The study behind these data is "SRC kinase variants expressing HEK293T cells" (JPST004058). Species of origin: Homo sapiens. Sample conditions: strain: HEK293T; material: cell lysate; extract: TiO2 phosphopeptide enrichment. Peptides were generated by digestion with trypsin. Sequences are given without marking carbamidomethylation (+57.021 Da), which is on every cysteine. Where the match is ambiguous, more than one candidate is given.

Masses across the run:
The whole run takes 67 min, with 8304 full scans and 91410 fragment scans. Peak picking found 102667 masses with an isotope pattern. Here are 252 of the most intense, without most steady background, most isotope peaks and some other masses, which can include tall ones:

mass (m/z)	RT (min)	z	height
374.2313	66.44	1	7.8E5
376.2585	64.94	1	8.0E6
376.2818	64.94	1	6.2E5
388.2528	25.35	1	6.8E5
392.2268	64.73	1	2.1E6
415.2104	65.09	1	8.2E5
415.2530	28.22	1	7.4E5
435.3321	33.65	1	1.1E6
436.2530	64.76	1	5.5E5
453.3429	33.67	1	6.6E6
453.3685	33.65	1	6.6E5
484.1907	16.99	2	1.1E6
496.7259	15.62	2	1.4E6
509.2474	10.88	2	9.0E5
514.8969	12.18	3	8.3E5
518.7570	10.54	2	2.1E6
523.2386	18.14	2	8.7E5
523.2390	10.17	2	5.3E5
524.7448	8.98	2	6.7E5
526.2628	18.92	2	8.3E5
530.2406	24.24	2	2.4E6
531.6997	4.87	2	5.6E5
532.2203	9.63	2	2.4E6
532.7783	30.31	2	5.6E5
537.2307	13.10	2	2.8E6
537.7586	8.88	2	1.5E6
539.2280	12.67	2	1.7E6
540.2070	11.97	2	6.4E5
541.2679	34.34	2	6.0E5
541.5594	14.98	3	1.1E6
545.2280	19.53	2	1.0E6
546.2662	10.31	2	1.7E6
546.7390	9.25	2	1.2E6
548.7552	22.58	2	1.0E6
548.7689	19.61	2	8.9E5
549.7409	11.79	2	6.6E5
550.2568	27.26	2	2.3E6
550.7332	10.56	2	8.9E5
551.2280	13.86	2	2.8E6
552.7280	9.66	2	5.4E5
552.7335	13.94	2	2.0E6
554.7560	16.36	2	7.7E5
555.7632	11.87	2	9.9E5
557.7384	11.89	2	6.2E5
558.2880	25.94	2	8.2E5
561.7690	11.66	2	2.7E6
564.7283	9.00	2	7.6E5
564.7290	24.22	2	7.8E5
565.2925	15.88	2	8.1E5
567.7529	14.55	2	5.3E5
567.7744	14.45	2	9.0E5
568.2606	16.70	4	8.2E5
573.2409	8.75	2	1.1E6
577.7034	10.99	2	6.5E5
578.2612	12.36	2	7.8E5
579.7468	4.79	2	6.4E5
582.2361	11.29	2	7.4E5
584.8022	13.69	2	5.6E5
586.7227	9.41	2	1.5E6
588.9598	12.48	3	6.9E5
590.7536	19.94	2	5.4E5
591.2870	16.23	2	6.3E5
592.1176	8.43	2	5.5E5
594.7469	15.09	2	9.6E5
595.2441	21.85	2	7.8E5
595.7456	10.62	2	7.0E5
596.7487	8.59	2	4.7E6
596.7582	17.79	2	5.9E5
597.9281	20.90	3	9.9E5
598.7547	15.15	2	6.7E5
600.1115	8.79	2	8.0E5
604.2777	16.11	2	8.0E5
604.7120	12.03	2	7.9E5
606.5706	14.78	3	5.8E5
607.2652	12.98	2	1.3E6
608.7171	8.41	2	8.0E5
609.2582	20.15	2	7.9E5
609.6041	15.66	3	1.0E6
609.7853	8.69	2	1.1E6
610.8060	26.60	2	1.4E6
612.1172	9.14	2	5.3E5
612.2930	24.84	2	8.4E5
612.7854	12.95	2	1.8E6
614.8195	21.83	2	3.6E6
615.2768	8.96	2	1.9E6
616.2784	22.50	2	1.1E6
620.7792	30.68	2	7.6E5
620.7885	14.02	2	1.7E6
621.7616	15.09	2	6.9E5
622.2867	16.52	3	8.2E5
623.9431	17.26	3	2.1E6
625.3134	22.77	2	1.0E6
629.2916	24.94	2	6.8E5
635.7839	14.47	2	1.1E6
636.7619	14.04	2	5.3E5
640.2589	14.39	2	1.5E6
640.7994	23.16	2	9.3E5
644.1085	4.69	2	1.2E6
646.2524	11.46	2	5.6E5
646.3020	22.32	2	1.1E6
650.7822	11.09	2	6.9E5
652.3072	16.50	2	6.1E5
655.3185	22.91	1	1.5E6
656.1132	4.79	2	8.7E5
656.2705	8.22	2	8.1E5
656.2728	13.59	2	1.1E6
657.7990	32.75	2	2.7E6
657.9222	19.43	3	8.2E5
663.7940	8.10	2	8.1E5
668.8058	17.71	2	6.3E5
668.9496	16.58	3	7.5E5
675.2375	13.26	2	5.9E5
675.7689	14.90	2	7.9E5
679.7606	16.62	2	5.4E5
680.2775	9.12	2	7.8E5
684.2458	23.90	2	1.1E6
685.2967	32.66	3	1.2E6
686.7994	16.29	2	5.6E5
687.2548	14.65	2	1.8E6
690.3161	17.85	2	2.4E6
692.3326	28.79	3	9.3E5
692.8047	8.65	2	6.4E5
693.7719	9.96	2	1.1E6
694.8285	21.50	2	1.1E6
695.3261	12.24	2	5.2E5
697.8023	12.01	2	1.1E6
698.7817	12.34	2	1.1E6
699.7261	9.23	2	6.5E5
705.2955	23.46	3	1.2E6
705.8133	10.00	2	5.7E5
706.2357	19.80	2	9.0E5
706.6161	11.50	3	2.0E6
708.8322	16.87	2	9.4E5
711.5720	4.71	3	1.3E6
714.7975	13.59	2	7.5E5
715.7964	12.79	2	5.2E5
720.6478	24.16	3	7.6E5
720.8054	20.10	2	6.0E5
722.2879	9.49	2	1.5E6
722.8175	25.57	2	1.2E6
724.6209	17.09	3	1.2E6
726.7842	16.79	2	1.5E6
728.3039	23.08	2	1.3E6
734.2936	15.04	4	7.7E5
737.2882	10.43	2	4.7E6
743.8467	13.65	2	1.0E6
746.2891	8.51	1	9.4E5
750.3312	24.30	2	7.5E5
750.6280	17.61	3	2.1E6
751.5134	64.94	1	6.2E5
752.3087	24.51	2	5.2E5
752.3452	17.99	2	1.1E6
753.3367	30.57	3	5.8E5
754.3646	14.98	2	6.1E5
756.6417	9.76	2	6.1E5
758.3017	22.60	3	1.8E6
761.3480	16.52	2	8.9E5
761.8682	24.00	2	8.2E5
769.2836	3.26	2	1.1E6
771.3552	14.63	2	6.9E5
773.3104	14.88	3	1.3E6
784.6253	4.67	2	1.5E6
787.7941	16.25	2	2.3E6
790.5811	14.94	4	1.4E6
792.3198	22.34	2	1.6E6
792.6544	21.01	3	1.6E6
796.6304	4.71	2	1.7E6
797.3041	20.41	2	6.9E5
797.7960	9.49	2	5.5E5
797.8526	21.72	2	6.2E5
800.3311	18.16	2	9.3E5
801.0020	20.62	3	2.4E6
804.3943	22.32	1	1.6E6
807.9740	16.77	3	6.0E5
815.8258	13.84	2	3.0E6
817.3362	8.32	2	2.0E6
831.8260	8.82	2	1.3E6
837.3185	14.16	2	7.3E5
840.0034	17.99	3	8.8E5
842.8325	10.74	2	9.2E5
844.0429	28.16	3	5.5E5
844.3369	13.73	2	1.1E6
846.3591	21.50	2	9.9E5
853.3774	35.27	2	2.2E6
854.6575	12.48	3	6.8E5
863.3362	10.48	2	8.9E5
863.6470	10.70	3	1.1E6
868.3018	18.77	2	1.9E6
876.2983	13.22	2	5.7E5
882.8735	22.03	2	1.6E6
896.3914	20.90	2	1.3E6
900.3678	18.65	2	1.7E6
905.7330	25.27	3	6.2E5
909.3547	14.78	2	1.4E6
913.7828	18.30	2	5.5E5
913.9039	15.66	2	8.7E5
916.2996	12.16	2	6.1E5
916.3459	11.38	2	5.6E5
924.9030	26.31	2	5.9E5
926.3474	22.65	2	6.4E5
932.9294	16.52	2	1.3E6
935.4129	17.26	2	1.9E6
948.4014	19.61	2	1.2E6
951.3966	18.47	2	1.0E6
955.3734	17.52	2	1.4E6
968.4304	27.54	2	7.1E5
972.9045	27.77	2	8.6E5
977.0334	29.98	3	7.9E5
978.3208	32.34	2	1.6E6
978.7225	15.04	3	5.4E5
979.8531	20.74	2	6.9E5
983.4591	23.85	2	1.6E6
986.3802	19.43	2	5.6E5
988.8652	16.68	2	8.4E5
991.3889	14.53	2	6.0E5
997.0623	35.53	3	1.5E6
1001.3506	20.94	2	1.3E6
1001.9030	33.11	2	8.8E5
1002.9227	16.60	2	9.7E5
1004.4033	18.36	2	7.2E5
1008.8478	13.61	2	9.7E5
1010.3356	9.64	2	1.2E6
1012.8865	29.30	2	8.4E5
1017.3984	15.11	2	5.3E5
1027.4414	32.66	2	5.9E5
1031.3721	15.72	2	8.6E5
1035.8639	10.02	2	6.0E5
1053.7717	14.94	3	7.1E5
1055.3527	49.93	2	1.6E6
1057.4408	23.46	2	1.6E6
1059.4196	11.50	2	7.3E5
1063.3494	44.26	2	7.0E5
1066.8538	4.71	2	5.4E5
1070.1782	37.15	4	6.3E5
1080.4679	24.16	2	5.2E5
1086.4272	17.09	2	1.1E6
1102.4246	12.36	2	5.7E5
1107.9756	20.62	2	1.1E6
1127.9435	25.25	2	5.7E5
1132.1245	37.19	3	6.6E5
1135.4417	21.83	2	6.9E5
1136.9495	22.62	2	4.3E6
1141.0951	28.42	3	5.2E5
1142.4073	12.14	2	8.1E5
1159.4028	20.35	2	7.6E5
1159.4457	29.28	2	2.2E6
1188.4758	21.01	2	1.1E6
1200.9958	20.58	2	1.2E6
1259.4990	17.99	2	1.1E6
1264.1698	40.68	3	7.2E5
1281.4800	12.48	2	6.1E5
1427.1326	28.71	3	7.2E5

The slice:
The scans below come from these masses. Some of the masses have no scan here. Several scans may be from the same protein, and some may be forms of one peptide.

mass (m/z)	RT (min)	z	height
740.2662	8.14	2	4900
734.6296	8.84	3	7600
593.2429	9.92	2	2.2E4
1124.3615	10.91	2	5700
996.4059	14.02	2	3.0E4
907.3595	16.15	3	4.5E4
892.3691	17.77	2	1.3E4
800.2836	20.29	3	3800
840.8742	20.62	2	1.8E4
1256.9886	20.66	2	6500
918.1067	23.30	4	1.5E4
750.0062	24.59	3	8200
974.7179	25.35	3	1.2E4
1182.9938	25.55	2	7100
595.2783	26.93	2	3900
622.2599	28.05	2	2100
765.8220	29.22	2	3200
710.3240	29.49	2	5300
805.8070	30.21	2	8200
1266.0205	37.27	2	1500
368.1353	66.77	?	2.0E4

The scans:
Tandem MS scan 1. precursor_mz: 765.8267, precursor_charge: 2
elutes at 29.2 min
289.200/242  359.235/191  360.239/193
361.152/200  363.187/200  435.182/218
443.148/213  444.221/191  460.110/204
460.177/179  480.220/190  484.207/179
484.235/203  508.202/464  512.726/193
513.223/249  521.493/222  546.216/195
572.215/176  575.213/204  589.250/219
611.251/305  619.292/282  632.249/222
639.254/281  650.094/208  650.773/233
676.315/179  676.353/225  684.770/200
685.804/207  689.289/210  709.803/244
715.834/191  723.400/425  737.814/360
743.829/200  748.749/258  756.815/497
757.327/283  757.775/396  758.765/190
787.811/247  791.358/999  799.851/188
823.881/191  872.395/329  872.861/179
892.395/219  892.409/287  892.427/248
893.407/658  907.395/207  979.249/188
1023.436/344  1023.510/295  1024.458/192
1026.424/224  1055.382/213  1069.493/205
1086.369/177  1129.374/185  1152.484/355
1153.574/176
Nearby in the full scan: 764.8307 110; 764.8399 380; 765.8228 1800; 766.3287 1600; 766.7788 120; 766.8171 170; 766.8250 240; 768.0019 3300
Potential peptides:
- GSSFEMTDDDSAIR, probability 90%
Source protein: ATP-dependent RNA helicase DHX30 (DHX30, Q7L2E3)
Peak identities: 359.235 y3 | 676.315 y6 | 791.358 y7 | 892.395 y8 | 1023.436 y9 | 1152.484 y10 | 508.202 b5 | 639.254 b6 | 361.152 b4-H2O | 611.251 a6 | 756.815 precursor-H2O²⁺

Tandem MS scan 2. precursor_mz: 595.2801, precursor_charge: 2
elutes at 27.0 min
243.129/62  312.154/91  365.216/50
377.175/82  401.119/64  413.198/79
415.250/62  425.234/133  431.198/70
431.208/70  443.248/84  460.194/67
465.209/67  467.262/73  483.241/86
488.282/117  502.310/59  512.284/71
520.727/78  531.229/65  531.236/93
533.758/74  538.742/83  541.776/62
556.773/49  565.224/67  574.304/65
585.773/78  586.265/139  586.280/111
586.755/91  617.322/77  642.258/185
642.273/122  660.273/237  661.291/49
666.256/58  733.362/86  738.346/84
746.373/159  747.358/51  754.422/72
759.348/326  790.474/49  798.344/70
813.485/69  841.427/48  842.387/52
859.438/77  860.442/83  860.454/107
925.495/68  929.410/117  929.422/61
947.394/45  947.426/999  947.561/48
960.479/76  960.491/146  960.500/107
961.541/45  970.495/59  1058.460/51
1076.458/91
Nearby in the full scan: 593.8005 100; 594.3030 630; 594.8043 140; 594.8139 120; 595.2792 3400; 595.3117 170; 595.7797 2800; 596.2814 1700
Potential peptides:
- LESTVEIY[+79.9663]R, probability 99%
Source protein: Protein Hook homolog 1 (HOOK1, Q9UJC3)
Peak identities: 531.236 y3 | 660.273 y4 | 759.348 y5 | 947.426 y7 | 1076.458 y8 | 538.742 y8²⁺ | 243.129 b2 | 431.208 b4 | 401.119 y2-NH3 | 642.258 y4-H2O | 842.387 y6-H2O | 929.410 y7-H2O | 465.209 y7-H2O²⁺ | 1058.460 y8-H2O | 312.154 b3-H2O | 413.198 b4-H2O | 586.280 precursor-H2O²⁺ | 586.755 precursor-NH3²⁺
Probable co-eluting peptide: DLTLEENQVK, 2+, precursor 594.81. Ions: 443.248 b4 | 488.282 y4 | 617.322 y5 | 746.373 y6 | 960.500 y8

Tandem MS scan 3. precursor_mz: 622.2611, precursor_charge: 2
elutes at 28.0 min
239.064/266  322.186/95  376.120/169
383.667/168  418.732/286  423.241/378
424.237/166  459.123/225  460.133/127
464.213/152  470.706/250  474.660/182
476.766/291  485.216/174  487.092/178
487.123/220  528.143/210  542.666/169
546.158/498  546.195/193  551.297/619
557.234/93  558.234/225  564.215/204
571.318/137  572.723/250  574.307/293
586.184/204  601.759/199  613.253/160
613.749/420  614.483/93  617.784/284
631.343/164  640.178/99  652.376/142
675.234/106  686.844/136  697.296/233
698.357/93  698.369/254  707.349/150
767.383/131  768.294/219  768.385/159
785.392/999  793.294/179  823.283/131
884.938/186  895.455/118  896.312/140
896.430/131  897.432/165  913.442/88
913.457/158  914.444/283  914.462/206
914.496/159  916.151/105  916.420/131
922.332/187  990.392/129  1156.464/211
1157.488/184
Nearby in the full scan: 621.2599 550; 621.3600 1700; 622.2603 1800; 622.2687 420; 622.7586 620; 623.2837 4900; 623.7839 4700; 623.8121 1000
Potential peptides:
- SY[+79.9663]QSFQTFR, probability 70%
- S[+79.9663]YQSFQTFR, probability 30%
Source protein: General transcription factor 3C polypeptide 1 (GTF3C1, Q12789)
Peak identities (top candidate): 322.186 y2 | 423.241 y3 | 551.297 y4 | 698.357 y5 | 785.392 y6 | 913.457 y7 | 1156.464 y8 | 459.123 b3 | 546.158 b4 | 922.332 b7 | 767.383 y6-H2O | 895.455 y7-H2O | 896.430 y7-NH3 | 528.143 b4-H2O | 613.253 precursor-H2O²⁺ | 613.749 precursor-NH3²⁺ | 464.213 internal-SFQT

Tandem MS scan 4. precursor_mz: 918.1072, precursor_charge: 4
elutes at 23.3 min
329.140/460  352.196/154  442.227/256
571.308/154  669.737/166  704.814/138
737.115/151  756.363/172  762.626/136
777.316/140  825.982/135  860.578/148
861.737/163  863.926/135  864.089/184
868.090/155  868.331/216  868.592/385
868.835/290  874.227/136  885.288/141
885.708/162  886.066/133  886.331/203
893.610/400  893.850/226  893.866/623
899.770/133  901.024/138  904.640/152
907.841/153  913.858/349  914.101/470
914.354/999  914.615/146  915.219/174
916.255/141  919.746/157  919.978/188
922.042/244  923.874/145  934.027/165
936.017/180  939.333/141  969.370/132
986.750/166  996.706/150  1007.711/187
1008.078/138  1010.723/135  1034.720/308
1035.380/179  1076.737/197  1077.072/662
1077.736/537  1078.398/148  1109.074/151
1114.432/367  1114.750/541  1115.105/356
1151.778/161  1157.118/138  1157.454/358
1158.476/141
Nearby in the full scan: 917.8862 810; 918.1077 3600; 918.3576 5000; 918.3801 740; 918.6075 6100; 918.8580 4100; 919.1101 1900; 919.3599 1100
Potential peptides:
- AEQLQDAEEEKDDS[+79.9663]NEEENKDS[+79.9663]LVDDEEEK, probability 60%
Source protein: Thioredoxin-related transmembrane protein 4 (TMX4, Q9H1E5), if the peptide is right
Peak identities: 1076.737 y26³⁺ | 1114.432 y27³⁺ | 1157.118 y28³⁺ | 868.090 y28⁴⁺ | 329.140 b3 | 442.227 b4 | 756.363 b7 | 969.370 b24³⁺ | 1007.711 b25³⁺ | 893.610 precursor-H3PO4⁴⁺ | 913.858 precursor-NH3⁴⁺ | 893.866 precursor-H3PO4⁴⁺ 13C | 914.101 precursor-NH3⁴⁺ 13C | 914.354 precursor-NH3⁴⁺ 13C2 | 1077.072 y26³⁺ 13C | 1157.454 y28³⁺ 13C

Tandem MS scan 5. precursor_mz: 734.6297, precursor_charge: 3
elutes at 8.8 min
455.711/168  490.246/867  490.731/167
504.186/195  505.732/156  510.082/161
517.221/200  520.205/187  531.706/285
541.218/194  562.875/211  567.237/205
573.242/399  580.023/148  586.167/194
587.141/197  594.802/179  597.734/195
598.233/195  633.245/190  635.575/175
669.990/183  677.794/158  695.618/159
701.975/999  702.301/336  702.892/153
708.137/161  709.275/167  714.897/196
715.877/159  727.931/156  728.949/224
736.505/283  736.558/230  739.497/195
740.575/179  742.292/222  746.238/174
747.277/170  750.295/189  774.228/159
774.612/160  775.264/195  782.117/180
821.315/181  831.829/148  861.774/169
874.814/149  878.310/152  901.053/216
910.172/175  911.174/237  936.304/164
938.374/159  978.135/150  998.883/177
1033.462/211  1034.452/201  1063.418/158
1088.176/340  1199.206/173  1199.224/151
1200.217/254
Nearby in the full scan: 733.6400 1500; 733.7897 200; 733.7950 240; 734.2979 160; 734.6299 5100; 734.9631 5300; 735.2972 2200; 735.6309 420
Potential peptides:
- LRS[+79.9663]PSNDSAHRSGDDQS[+79.9663]GR, probability 30%
- LRSPS[+79.9663]NDSAHRSGDDQS[+79.9663]GR, probability 10%
- LRS[+79.9663]PSNDSAHRS[+79.9663]GDDQSGR, probability 5%
Source protein: Zinc finger CCCH domain-containing protein 13 (ZC3H13, Q5T200), if the peptide is right
Peak identities (top candidate): 597.734 y10²⁺ | 633.245 y11²⁺ | 573.242 b10²⁺ | 520.205 y9-H2O²⁺ | 517.221 b4-NH3 | 701.975 precursor-H3PO4³⁺ | 728.949 precursor-NH3³⁺ | 598.233 y10²⁺ 13C

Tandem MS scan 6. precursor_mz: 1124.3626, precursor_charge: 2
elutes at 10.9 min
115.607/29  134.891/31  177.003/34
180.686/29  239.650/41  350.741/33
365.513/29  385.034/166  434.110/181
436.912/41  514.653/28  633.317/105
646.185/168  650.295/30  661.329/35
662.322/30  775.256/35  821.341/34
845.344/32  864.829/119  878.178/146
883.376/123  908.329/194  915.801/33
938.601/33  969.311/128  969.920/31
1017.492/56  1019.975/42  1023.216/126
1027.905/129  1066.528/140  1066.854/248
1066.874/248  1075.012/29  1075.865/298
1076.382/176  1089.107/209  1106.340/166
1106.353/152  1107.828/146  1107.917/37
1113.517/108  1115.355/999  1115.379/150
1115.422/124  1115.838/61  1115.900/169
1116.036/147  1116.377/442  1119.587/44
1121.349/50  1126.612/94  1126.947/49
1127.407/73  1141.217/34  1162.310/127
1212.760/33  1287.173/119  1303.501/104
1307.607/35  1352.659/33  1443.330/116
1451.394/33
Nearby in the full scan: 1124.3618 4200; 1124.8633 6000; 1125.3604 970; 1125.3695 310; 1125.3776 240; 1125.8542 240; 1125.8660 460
Potential peptides: none found

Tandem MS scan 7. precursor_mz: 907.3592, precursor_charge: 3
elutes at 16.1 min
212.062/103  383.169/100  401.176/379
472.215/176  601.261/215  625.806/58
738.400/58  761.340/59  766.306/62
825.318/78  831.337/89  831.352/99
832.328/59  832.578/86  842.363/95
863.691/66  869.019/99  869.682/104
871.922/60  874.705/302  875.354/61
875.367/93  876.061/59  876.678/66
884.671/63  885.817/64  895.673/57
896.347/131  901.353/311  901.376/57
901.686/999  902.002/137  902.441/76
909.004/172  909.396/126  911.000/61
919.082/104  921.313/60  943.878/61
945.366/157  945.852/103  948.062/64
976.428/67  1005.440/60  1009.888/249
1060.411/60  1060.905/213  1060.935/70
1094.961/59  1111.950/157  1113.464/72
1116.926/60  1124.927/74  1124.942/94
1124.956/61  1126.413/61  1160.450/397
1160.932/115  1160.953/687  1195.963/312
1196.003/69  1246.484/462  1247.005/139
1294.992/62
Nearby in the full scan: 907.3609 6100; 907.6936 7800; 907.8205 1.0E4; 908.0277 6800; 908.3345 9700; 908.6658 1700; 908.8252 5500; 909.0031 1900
Potential peptides:
- NNTAAETEDDESDGEDRGGGTS[+79.9663]GSLR, probability 30%
- NNTAAETEDDESDGEDRGGGTSGS[+79.9663]LR, probability 30%
- NNTAAETEDDESDGEDRGGGT[+79.9663]SGSLR, probability 15%
- NNTAAETEDDES[+79.9663]DGEDRGGGTSGSLR, probability 15%
Source protein: Nipped-B-like protein (NIPBL, Q6KC79)
Peak identities (top candidate): 945.366 y18²⁺ | 1009.888 y19²⁺ | 1060.411 y20²⁺ | 1124.927 y21²⁺ | 1160.450 y22²⁺ | 1195.963 y23²⁺ | 1246.484 y24²⁺ | 831.337 y24³⁺ | 401.176 b4 | 472.215 b5 | 601.261 b6 | 831.352 b8 | 1294.992 y25-NH3²⁺ | 383.169 b4-H2O | 874.705 precursor-H3PO4³⁺ | 901.353 precursor-H2O³⁺ | 901.686 precursor-NH3³⁺ | 1160.953 y22²⁺ 13C

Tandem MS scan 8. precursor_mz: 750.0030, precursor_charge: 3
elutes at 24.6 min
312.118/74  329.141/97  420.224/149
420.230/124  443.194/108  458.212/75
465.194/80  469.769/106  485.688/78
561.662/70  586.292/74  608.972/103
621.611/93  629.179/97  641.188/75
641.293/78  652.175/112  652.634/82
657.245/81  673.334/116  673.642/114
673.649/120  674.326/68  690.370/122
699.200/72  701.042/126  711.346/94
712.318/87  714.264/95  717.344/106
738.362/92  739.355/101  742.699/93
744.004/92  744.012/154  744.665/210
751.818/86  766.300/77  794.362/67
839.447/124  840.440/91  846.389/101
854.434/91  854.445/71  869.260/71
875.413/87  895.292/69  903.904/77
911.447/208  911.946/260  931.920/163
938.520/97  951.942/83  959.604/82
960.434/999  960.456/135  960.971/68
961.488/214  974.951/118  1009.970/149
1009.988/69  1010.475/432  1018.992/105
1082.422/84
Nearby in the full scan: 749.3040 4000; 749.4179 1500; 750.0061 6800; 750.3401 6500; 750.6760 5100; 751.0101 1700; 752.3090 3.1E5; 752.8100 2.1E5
Potential peptides:
- NDVGGGGSES[+79.9663]QELVPRPGGNNK, probability 70%
- NDVGGGGS[+79.9663]ESQELVPRPGGNNK, probability 20%
Source protein: Smad nuclear-interacting protein 1 (SNIP1, Q8TAD8)
Peak identities (top candidate): 586.292 y6 | 839.447 y8 | 420.230 y8²⁺ | 938.520 y9 | 469.769 y9²⁺ | 738.362 y13²⁺ | 846.389 y15²⁺ | 931.920 y18²⁺ | 960.434 y19²⁺ | 1009.970 y20²⁺ | 673.649 y20³⁺ | 329.141 b3 | 443.194 b5 | 794.362 y14-NH3²⁺ | 854.434 y17-H3PO4²⁺ | 911.447 y19-H3PO4²⁺ | 960.971 y20-H3PO4²⁺ | 312.118 b3-NH3 | 717.344 precursor-H3PO4³⁺ | 744.004 precursor-H2O³⁺ | 911.946 y19-H3PO4²⁺ 13C

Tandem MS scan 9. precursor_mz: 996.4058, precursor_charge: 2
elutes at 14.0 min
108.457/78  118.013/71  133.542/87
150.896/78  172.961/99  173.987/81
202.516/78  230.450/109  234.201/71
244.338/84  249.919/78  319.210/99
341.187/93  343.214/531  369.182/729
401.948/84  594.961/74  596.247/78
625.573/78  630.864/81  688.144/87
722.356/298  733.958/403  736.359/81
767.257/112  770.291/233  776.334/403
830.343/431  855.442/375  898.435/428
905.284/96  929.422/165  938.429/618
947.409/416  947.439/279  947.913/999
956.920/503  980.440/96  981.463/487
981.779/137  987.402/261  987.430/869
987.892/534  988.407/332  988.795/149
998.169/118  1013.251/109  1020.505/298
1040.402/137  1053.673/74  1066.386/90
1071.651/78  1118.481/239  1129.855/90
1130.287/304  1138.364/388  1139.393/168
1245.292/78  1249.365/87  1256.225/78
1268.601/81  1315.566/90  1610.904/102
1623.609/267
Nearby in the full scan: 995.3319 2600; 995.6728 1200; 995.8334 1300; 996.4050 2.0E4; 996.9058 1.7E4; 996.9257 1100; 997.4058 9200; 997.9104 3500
Potential peptides:
- RPDHSGGS[+79.9663]PS[+79.9663]PPTSEPAR, probability 45%
- RPDHSGGS[+79.9663]PSPPTS[+79.9663]EPAR, probability 5%
Source protein: Smad nuclear-interacting protein 1 (SNIP1, Q8TAD8), if the peptide is right
Peak identities (top candidate): 1118.481 y10 | 1623.609 y15 | 369.182 b3 | 1138.364 b10 | 1020.505 y10-H3PO4 | 776.334 b8-H3PO4 | 947.409 precursor-H3PO4²⁺ | 987.892 precursor-NH3²⁺

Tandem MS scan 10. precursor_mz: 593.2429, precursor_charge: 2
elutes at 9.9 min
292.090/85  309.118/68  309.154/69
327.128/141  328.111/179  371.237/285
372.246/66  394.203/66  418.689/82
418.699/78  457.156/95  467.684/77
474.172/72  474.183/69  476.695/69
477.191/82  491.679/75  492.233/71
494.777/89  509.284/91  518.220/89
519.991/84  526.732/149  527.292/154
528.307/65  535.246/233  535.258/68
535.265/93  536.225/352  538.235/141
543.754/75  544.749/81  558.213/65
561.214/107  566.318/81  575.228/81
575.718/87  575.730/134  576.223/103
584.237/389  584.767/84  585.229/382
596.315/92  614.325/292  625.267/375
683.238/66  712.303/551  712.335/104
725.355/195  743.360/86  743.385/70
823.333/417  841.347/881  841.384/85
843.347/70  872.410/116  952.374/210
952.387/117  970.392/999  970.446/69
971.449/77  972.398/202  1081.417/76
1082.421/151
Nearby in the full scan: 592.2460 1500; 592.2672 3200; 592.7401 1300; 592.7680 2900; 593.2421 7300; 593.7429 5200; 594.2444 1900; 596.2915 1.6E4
Potential peptides:
- NTEESSS[+79.9663]PVR, probability 98%
Source protein: Zinc finger CCCH domain-containing protein 13 (ZC3H13, Q5T200)
Peak identities: 371.237 y3 | 538.235 y4 | 625.267 y5 | 712.303 y6 | 841.347 y7 | 970.392 y8 | 536.225 y9²⁺ | 474.183 b4 | 561.214 b5 | 527.292 y5-H3PO4 | 614.325 y6-H3PO4 | 743.360 y7-H3PO4 | 823.333 y7-H2O | 872.410 y8-H3PO4 | 952.374 y8-H2O | 476.695 y8-H2O²⁺ | 477.191 y8-NH3²⁺ | 327.128 b3-H2O | 328.111 b3-NH3 | 457.156 b4-NH3 | 584.237 precursor-H2O²⁺

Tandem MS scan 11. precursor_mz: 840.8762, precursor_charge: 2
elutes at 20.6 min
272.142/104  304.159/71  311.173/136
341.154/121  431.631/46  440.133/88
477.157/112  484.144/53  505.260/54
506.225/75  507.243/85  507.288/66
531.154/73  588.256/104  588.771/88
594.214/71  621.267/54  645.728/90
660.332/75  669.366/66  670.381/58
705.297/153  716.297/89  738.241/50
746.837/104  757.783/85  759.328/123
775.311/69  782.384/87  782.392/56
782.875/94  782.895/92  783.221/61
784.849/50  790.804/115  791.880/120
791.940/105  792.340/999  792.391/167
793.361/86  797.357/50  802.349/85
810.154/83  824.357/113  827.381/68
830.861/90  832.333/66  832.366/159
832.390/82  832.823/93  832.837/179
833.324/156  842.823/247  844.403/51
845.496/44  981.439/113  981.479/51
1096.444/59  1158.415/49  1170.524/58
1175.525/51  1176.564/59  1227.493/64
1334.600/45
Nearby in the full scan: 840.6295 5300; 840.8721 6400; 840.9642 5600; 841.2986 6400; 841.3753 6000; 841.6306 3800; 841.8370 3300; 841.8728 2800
Potential peptides:
- SASPYPSHSLSS[+79.9663]PQR, probability 65%
- SASPYPSHSLS[+79.9663]SPQR, probability 15%
- SASPYPSHS[+79.9663]LSSPQR, probability 5%
Source protein: Zinc finger CCCH domain-containing protein 13 (ZC3H13, Q5T200)
Peak identities (top candidate): 1175.525 y10 | 588.256 y10²⁺ | 797.357 y14²⁺ | 506.225 b5 | 827.381 b8 | 669.366 y6-H3PO4 | 791.880 precursor-H3PO4²⁺ | 832.366 precursor-NH3²⁺

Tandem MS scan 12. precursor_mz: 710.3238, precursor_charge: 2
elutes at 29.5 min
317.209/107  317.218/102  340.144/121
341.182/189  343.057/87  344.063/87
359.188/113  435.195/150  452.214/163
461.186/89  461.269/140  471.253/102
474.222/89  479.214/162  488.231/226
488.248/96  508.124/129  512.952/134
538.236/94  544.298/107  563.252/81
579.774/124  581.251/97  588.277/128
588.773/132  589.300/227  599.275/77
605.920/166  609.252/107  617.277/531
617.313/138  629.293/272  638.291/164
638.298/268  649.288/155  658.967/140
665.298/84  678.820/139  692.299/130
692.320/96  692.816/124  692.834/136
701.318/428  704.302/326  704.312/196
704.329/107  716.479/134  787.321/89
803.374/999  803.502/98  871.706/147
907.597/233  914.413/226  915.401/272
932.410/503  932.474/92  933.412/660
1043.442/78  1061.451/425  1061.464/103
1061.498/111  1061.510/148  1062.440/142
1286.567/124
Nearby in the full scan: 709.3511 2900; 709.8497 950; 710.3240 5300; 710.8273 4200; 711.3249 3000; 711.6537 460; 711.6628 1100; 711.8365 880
Potential peptides:
- GSTLEEVY[+79.9663]GSVAK, probability 99%
Source protein: DNA polymerase epsilon catalytic subunit A (POLE, Q07864)
Peak identities: 317.218 y3 | 461.269 y5 | 704.302 y6 | 803.374 y7 | 932.410 y8 | 1061.451 y9 | 638.298 y11²⁺ | 359.188 b4 | 488.231 b5 | 617.277 b6 | 914.413 y8-H2O | 915.401 y8-NH3 | 1043.442 y9-H2O | 629.293 y11-H2O²⁺ | 341.182 b4-H2O | 599.275 b6-H2O | 701.318 precursor-H2O²⁺

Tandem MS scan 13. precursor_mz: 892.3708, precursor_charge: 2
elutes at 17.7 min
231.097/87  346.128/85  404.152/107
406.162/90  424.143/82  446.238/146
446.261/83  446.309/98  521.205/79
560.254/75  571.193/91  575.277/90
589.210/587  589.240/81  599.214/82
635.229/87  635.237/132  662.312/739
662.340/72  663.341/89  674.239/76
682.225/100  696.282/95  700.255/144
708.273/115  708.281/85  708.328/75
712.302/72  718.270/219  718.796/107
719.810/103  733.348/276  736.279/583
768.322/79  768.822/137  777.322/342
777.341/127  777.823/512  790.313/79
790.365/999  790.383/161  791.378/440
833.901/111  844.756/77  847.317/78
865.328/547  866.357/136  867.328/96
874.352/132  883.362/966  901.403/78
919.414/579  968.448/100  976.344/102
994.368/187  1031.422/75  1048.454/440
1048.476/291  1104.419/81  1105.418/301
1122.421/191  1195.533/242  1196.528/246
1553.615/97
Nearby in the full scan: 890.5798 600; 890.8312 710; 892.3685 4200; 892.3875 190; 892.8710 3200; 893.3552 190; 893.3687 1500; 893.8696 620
Potential peptides:
- TEDGGEFEEGASENNAK, probability 99%
Source protein: 17S U2 SnRNP complex component HTATSF1 (HTATSF1, O43719)
Peak identities: 446.238 y4 | 575.277 y5 | 662.312 y6 | 733.348 y7 | 790.365 y8 | 919.414 y9 | 1048.454 y10 | 1195.533 y11 | 719.810 y14²⁺ | 1553.615 y15 | 777.322 y15²⁺ | 231.097 b2 | 346.128 b3 | 589.210 b6 | 736.279 b7 | 865.328 b8 | 994.368 b9 | 1122.421 b11 | 901.403 y9-H2O | 1031.422 y10-NH3 | 768.322 y15-H2O²⁺ | 571.193 b6-H2O | 718.270 b7-H2O | 847.317 b8-H2O | 976.344 b9-H2O | 1104.419 b11-H2O | 708.281 a7 | 883.362 precursor-H2O²⁺ | 406.162 internal-EFE | 768.822 y15-H2O²⁺ 13C | 777.823 y15²⁺ 13C | 1196.528 y11 13C

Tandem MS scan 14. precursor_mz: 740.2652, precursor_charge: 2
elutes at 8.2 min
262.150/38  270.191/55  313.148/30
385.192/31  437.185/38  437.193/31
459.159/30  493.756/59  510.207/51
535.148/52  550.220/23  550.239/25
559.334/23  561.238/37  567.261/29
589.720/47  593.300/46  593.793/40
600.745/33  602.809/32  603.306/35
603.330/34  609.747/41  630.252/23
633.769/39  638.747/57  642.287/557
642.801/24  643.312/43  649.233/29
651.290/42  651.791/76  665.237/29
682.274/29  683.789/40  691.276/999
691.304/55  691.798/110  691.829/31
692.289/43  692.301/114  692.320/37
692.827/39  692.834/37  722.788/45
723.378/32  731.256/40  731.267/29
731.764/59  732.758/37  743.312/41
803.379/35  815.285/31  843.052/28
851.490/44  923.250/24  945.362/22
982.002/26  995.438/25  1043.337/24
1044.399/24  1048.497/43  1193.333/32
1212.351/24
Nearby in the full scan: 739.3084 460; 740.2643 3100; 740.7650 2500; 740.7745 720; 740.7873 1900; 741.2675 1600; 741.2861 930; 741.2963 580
Potential peptides: unknown

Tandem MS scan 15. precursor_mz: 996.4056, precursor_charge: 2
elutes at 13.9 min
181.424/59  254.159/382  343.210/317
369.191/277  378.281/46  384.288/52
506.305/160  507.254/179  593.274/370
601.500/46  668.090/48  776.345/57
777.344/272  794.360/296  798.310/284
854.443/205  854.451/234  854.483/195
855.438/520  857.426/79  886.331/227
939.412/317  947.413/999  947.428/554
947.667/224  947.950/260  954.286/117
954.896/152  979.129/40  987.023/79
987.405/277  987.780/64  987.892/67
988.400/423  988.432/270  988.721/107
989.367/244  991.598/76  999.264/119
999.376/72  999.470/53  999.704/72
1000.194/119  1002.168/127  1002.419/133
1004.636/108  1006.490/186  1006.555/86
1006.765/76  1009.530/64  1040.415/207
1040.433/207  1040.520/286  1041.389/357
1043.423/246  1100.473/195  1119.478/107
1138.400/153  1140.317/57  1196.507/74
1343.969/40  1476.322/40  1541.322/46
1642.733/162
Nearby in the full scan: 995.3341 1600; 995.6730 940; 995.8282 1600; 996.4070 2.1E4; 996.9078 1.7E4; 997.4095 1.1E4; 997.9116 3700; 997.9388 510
Potential peptides:
- RPDHSGGS[+79.9663]PS[+79.9663]PPTSEPAR, probability 50%
- RPDHSGGSPS[+79.9663]PPTS[+79.9663]EPAR, probability 25%
- RPDHSGGSPS[+79.9663]PPT[+79.9663]SEPAR, probability 5%
- RPDHS[+79.9663]GGSPS[+79.9663]PPTSEPAR, probability 5%
Source protein: Smad nuclear-interacting protein 1 (SNIP1, Q8TAD8)
Peak identities (top candidate): 343.210 y3 | 854.443 y8 | 254.159 b2 | 369.191 b3 | 593.274 b5 | 1100.473 y10-H2O | 776.345 b8-H3PO4 | 1040.415 b10-H3PO4 | 947.413 precursor-H3PO4²⁺ | 987.405 precursor-H2O²⁺ | 987.892 precursor-NH3²⁺

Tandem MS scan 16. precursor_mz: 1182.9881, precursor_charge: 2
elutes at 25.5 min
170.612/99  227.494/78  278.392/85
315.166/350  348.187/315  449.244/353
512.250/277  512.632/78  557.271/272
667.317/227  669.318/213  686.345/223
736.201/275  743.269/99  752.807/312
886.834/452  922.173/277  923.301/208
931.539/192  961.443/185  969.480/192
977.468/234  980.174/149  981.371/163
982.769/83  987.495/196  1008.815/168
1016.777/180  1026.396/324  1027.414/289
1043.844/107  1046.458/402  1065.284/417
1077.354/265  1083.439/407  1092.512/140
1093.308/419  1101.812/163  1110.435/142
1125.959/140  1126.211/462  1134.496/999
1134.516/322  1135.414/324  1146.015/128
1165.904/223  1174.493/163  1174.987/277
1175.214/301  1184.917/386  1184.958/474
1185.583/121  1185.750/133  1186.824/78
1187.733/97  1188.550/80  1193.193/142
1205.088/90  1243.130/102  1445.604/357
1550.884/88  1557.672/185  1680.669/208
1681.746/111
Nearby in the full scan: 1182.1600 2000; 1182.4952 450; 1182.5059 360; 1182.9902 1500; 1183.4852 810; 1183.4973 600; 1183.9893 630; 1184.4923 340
Potential peptides:
- NSIQNQES[+79.9663]YEDGPCTITSNK, probability 60%
- NSIQNQESY[+79.9663]EDGPCTITSNK, probability 35%
Source protein: Trafficking protein particle complex subunit 8 (TRAPPC8, Q9Y2L5)
Peak identities (top candidate): 348.187 y3 | 449.244 y4 | 977.468 y9 | 1092.512 y10 | 1680.669 y14 | 1125.959 y19²⁺ | 315.166 b3 | 557.271 b5 | 981.371 b8 | 667.317 b6-H2O | 1046.458 b9-H3PO4 | 1174.493 precursor-NH3²⁺ | 1174.987 precursor-NH3²⁺ 13C

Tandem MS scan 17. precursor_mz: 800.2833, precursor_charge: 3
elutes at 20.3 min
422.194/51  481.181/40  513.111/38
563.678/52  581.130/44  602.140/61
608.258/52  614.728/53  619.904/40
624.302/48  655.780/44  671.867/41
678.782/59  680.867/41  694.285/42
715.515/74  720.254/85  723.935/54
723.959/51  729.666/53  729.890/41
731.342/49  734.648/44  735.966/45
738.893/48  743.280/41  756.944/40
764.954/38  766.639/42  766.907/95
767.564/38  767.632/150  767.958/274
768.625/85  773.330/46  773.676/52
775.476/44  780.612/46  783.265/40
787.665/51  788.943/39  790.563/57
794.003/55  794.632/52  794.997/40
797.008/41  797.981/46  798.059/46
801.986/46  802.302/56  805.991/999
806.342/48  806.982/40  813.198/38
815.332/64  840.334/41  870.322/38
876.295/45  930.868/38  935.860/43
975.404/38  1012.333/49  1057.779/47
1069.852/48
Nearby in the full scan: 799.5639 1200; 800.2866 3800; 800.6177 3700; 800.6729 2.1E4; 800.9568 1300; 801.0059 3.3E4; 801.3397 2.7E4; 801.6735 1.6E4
Potential peptides:
- DDS[+79.9663]NEEENKDS[+79.9663]LVDDEEEK, probability 60%
Source protein: Thioredoxin-related transmembrane protein 4 (TMX4, Q9H1E5), if the peptide is right
Peak identities: 815.332 y13²⁺ | 935.860 y15-NH3²⁺ | 767.632 precursor-H3PO4³⁺

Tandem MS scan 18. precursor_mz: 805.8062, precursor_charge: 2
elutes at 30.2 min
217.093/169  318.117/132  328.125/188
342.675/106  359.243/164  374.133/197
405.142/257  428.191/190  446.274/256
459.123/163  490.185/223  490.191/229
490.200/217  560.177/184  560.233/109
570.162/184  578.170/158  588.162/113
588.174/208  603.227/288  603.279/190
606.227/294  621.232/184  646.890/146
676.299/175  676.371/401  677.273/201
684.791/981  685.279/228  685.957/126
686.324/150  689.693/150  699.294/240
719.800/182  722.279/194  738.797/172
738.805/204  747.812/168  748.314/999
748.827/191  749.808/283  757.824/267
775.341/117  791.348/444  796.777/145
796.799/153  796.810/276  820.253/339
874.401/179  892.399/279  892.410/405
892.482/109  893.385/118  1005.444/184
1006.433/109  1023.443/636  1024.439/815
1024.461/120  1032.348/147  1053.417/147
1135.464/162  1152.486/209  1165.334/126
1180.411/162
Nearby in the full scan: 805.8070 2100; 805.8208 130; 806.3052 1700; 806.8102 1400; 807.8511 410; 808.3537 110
Against scan 1, this peptide measures about 79.96 Da heavier. Shared peaks include that scan's y3, y7, y8, y9 and y10. Moved by the same mass: that scan's b5 to 588.174.
Potential peptides:
- GSS[+79.9663]FEMTDDDSAIR, probability 90%
- GS[+79.9663]SFEMTDDDSAIR, probability 10%
Source protein: ATP-dependent RNA helicase DHX30 (DHX30, Q7L2E3)
Peak identities (top candidate): 359.243 y3 | 446.274 y4 | 791.348 y7 | 892.399 y8 | 1023.443 y9 | 1152.486 y10 | 459.123 b4 | 588.174 b5 | 820.253 b7 | 1165.334 b10 | 874.401 y8-H2O | 1005.444 y9-H2O | 1006.433 y9-NH3 | 1135.464 y10-NH3 | 684.791 y12-H3PO4²⁺ | 490.191 b5-H3PO4 | 570.162 b5-H2O | 621.232 b6-H3PO4 | 722.279 b7-H3PO4 | 560.177 a5 | 796.799 precursor-H2O²⁺ | 1024.439 y9 13C

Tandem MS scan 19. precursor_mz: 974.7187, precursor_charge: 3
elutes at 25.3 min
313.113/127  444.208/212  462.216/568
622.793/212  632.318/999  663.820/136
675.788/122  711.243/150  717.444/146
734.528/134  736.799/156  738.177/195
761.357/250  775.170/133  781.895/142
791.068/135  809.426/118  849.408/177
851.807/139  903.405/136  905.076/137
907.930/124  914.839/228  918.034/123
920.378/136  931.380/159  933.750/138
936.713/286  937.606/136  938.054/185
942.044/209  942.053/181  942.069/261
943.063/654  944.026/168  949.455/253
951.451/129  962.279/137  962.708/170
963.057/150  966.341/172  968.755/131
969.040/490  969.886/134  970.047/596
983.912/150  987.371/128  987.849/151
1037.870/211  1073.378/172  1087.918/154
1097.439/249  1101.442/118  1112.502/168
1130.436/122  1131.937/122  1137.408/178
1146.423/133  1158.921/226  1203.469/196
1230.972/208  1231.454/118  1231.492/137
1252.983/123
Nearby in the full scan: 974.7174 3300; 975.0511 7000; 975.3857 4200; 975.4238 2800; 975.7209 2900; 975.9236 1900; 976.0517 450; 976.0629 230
Potential peptides:
- SSSSLGSGSSRDSISS[+79.9663]DS[+79.9663]ETSEPLSCR, probability 10%
- SSSSLGSGSSRDSIS[+79.9663]SDS[+79.9663]ETSEPLSCR, probability 10%
- SSSSLGSGSSRDSIS[+79.9663]S[+79.9663]DSETSEPLSCR, probability 10%
- SSSSLGSGSSRDS[+79.9663]ISSDS[+79.9663]ETSEPLSCR, probability 5%
Source protein: Lysine-specific demethylase 4A (KDM4A, O75164), if the peptide is right
Peak identities (top candidate): 632.318 y5 | 761.357 y6 | 949.455 y8 | 1130.436 y19²⁺ | 1158.921 y20²⁺ | 1230.972 y22²⁺ | 462.216 b5 | 987.371 b19²⁺ | 1037.870 b20²⁺ | 444.208 b5-H2O | 1137.408 b22-NH3²⁺ | 942.053 precursor-H3PO4³⁺ | 969.040 precursor-NH3³⁺

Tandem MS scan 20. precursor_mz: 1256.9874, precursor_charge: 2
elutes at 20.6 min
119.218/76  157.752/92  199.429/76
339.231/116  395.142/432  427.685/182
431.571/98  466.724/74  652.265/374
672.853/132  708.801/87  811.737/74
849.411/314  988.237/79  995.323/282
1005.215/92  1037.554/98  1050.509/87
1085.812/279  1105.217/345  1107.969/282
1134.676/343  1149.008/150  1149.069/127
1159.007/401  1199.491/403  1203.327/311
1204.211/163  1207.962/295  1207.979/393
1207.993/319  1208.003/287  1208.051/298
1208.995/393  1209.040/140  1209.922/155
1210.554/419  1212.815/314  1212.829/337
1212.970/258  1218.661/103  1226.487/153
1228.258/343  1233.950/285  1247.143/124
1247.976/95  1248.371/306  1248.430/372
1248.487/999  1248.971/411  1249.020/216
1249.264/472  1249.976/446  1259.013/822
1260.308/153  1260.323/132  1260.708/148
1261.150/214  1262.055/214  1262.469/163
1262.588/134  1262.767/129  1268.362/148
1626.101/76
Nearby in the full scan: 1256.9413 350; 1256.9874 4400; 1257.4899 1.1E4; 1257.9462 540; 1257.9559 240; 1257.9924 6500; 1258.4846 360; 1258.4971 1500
Potential peptides:
- RAS[+79.9663]WAS[+79.9663]ENGETDAEGTQM[+15.9949]TPAK, probability 30%
- RAS[+79.9663]WASENGET[+79.9663]DAEGTQM[+15.9949]TPAK, probability 25%
Source protein: General transcription factor 3C polypeptide 1 (GTF3C1, Q12789), if the peptide is right
Peak identities (top candidate): 849.411 y8 | 395.142 b3 | 652.265 b5 | 1248.430 b10 | 1208.003 precursor-H3PO4²⁺ | 1247.976 precursor-H2O²⁺ | 1248.487 precursor-NH3²⁺

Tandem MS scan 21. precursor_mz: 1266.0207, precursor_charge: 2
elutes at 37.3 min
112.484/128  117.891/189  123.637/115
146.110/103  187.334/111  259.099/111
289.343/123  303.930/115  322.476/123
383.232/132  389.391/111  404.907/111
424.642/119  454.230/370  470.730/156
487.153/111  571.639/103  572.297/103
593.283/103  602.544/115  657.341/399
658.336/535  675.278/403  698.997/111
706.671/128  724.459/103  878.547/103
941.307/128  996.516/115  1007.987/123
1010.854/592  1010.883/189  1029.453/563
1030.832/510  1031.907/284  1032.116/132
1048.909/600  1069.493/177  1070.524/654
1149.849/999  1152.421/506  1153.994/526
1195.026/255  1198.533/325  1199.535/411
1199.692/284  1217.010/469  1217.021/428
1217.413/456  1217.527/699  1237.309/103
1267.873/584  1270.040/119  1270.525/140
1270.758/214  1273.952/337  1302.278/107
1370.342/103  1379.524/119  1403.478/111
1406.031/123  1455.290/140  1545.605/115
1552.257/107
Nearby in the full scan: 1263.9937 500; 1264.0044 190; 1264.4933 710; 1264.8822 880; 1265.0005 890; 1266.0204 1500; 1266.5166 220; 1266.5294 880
Potential peptides:
- SLGNVWPGEEEPCNDATTPSY[+79.9663]K, probability 50%
- SLGNVWPGEEEPCNDATT[+79.9663]PSYK, probability 5%
Source protein: BEN domain-containing protein 3 (BEND3, Q5T5X7), if the peptide is right
Peak identities (top candidate): 675.278 y5 | 657.341 b6 | 1069.493 b10 | 1198.533 b11 | 454.230 b5-NH3 | 1217.021 precursor-H3PO4²⁺ | 1199.535 b11 13C | 1217.527 precursor-H3PO4²⁺ 13C

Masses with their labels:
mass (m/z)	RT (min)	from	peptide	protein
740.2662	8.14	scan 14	unknown	-
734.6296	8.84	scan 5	LRS[+79.9663]PSNDSAHRSGDDQS[+79.9663]GR (only a guess)	ZC3H13, if the peptide is right
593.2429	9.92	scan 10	NTEESSS[+79.9663]PVR	ZC3H13
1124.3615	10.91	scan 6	unknown	-
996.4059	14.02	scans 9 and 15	RPDHSGGS[+79.9663]PS[+79.9663]PPTSEPAR (site uncertain)	SNIP1
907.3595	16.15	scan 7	NNTAAETEDDESDGEDRGGGTS[+79.9663]GSLR (site uncertain)	NIPBL
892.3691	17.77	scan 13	TEDGGEFEEGASENNAK	HTATSF1
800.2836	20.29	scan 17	DDS[+79.9663]NEEENKDS[+79.9663]LVDDEEEK (uncertain)	TMX4, if the peptide is right
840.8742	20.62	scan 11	SASPYPSHSLSS[+79.9663]PQR (site uncertain)	ZC3H13
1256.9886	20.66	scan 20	RAS[+79.9663]WAS[+79.9663]ENGETDAEGTQM[+15.9949]TPAK (only a guess)	GTF3C1, if the peptide is right
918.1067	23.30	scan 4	AEQLQDAEEEKDDS[+79.9663]NEEENKDS[+79.9663]LVDDEEEK (uncertain)	TMX4, if the peptide is right
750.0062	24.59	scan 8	NDVGGGGSES[+79.9663]QELVPRPGGNNK (site uncertain)	SNIP1
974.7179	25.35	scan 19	SSSSLGSGSSRDSISS[+79.9663]DS[+79.9663]ETSEPLSCR (only a guess)	KDM4A, if the peptide is right
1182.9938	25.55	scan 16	NSIQNQES[+79.9663]YEDGPCTITSNK (site uncertain)	TRAPPC8
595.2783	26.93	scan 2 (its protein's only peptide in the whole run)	LESTVEIY[+79.9663]R	HOOK1 (rests on one peptide)
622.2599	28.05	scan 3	SY[+79.9663]QSFQTFR (site uncertain)	GTF3C1
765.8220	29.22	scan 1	GSSFEMTDDDSAIR	DHX30
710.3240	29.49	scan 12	GSTLEEVY[+79.9663]GSVAK	POLE
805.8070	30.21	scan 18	GSS[+79.9663]FEMTDDDSAIR (site uncertain)	DHX30
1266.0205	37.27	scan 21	SLGNVWPGEEEPCNDATTPSY[+79.9663]K (uncertain)	BEND3, if the peptide is right
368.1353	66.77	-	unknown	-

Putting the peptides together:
- Scans 8 and 15: 2 peptides of Smad nuclear-interacting protein 1 (SNIP1, Q8TAD8). These scans cover residues 45-62 and 193-214 of its 396 residues. Scan 9 may belong here too.
- Scans 10 and 11: 2 peptides of Zinc finger CCCH domain-containing protein 13 (ZC3H13, Q5T200). These scans cover residues 104-113 and 370-384 of its 1668 residues. Scan 5 may belong here too.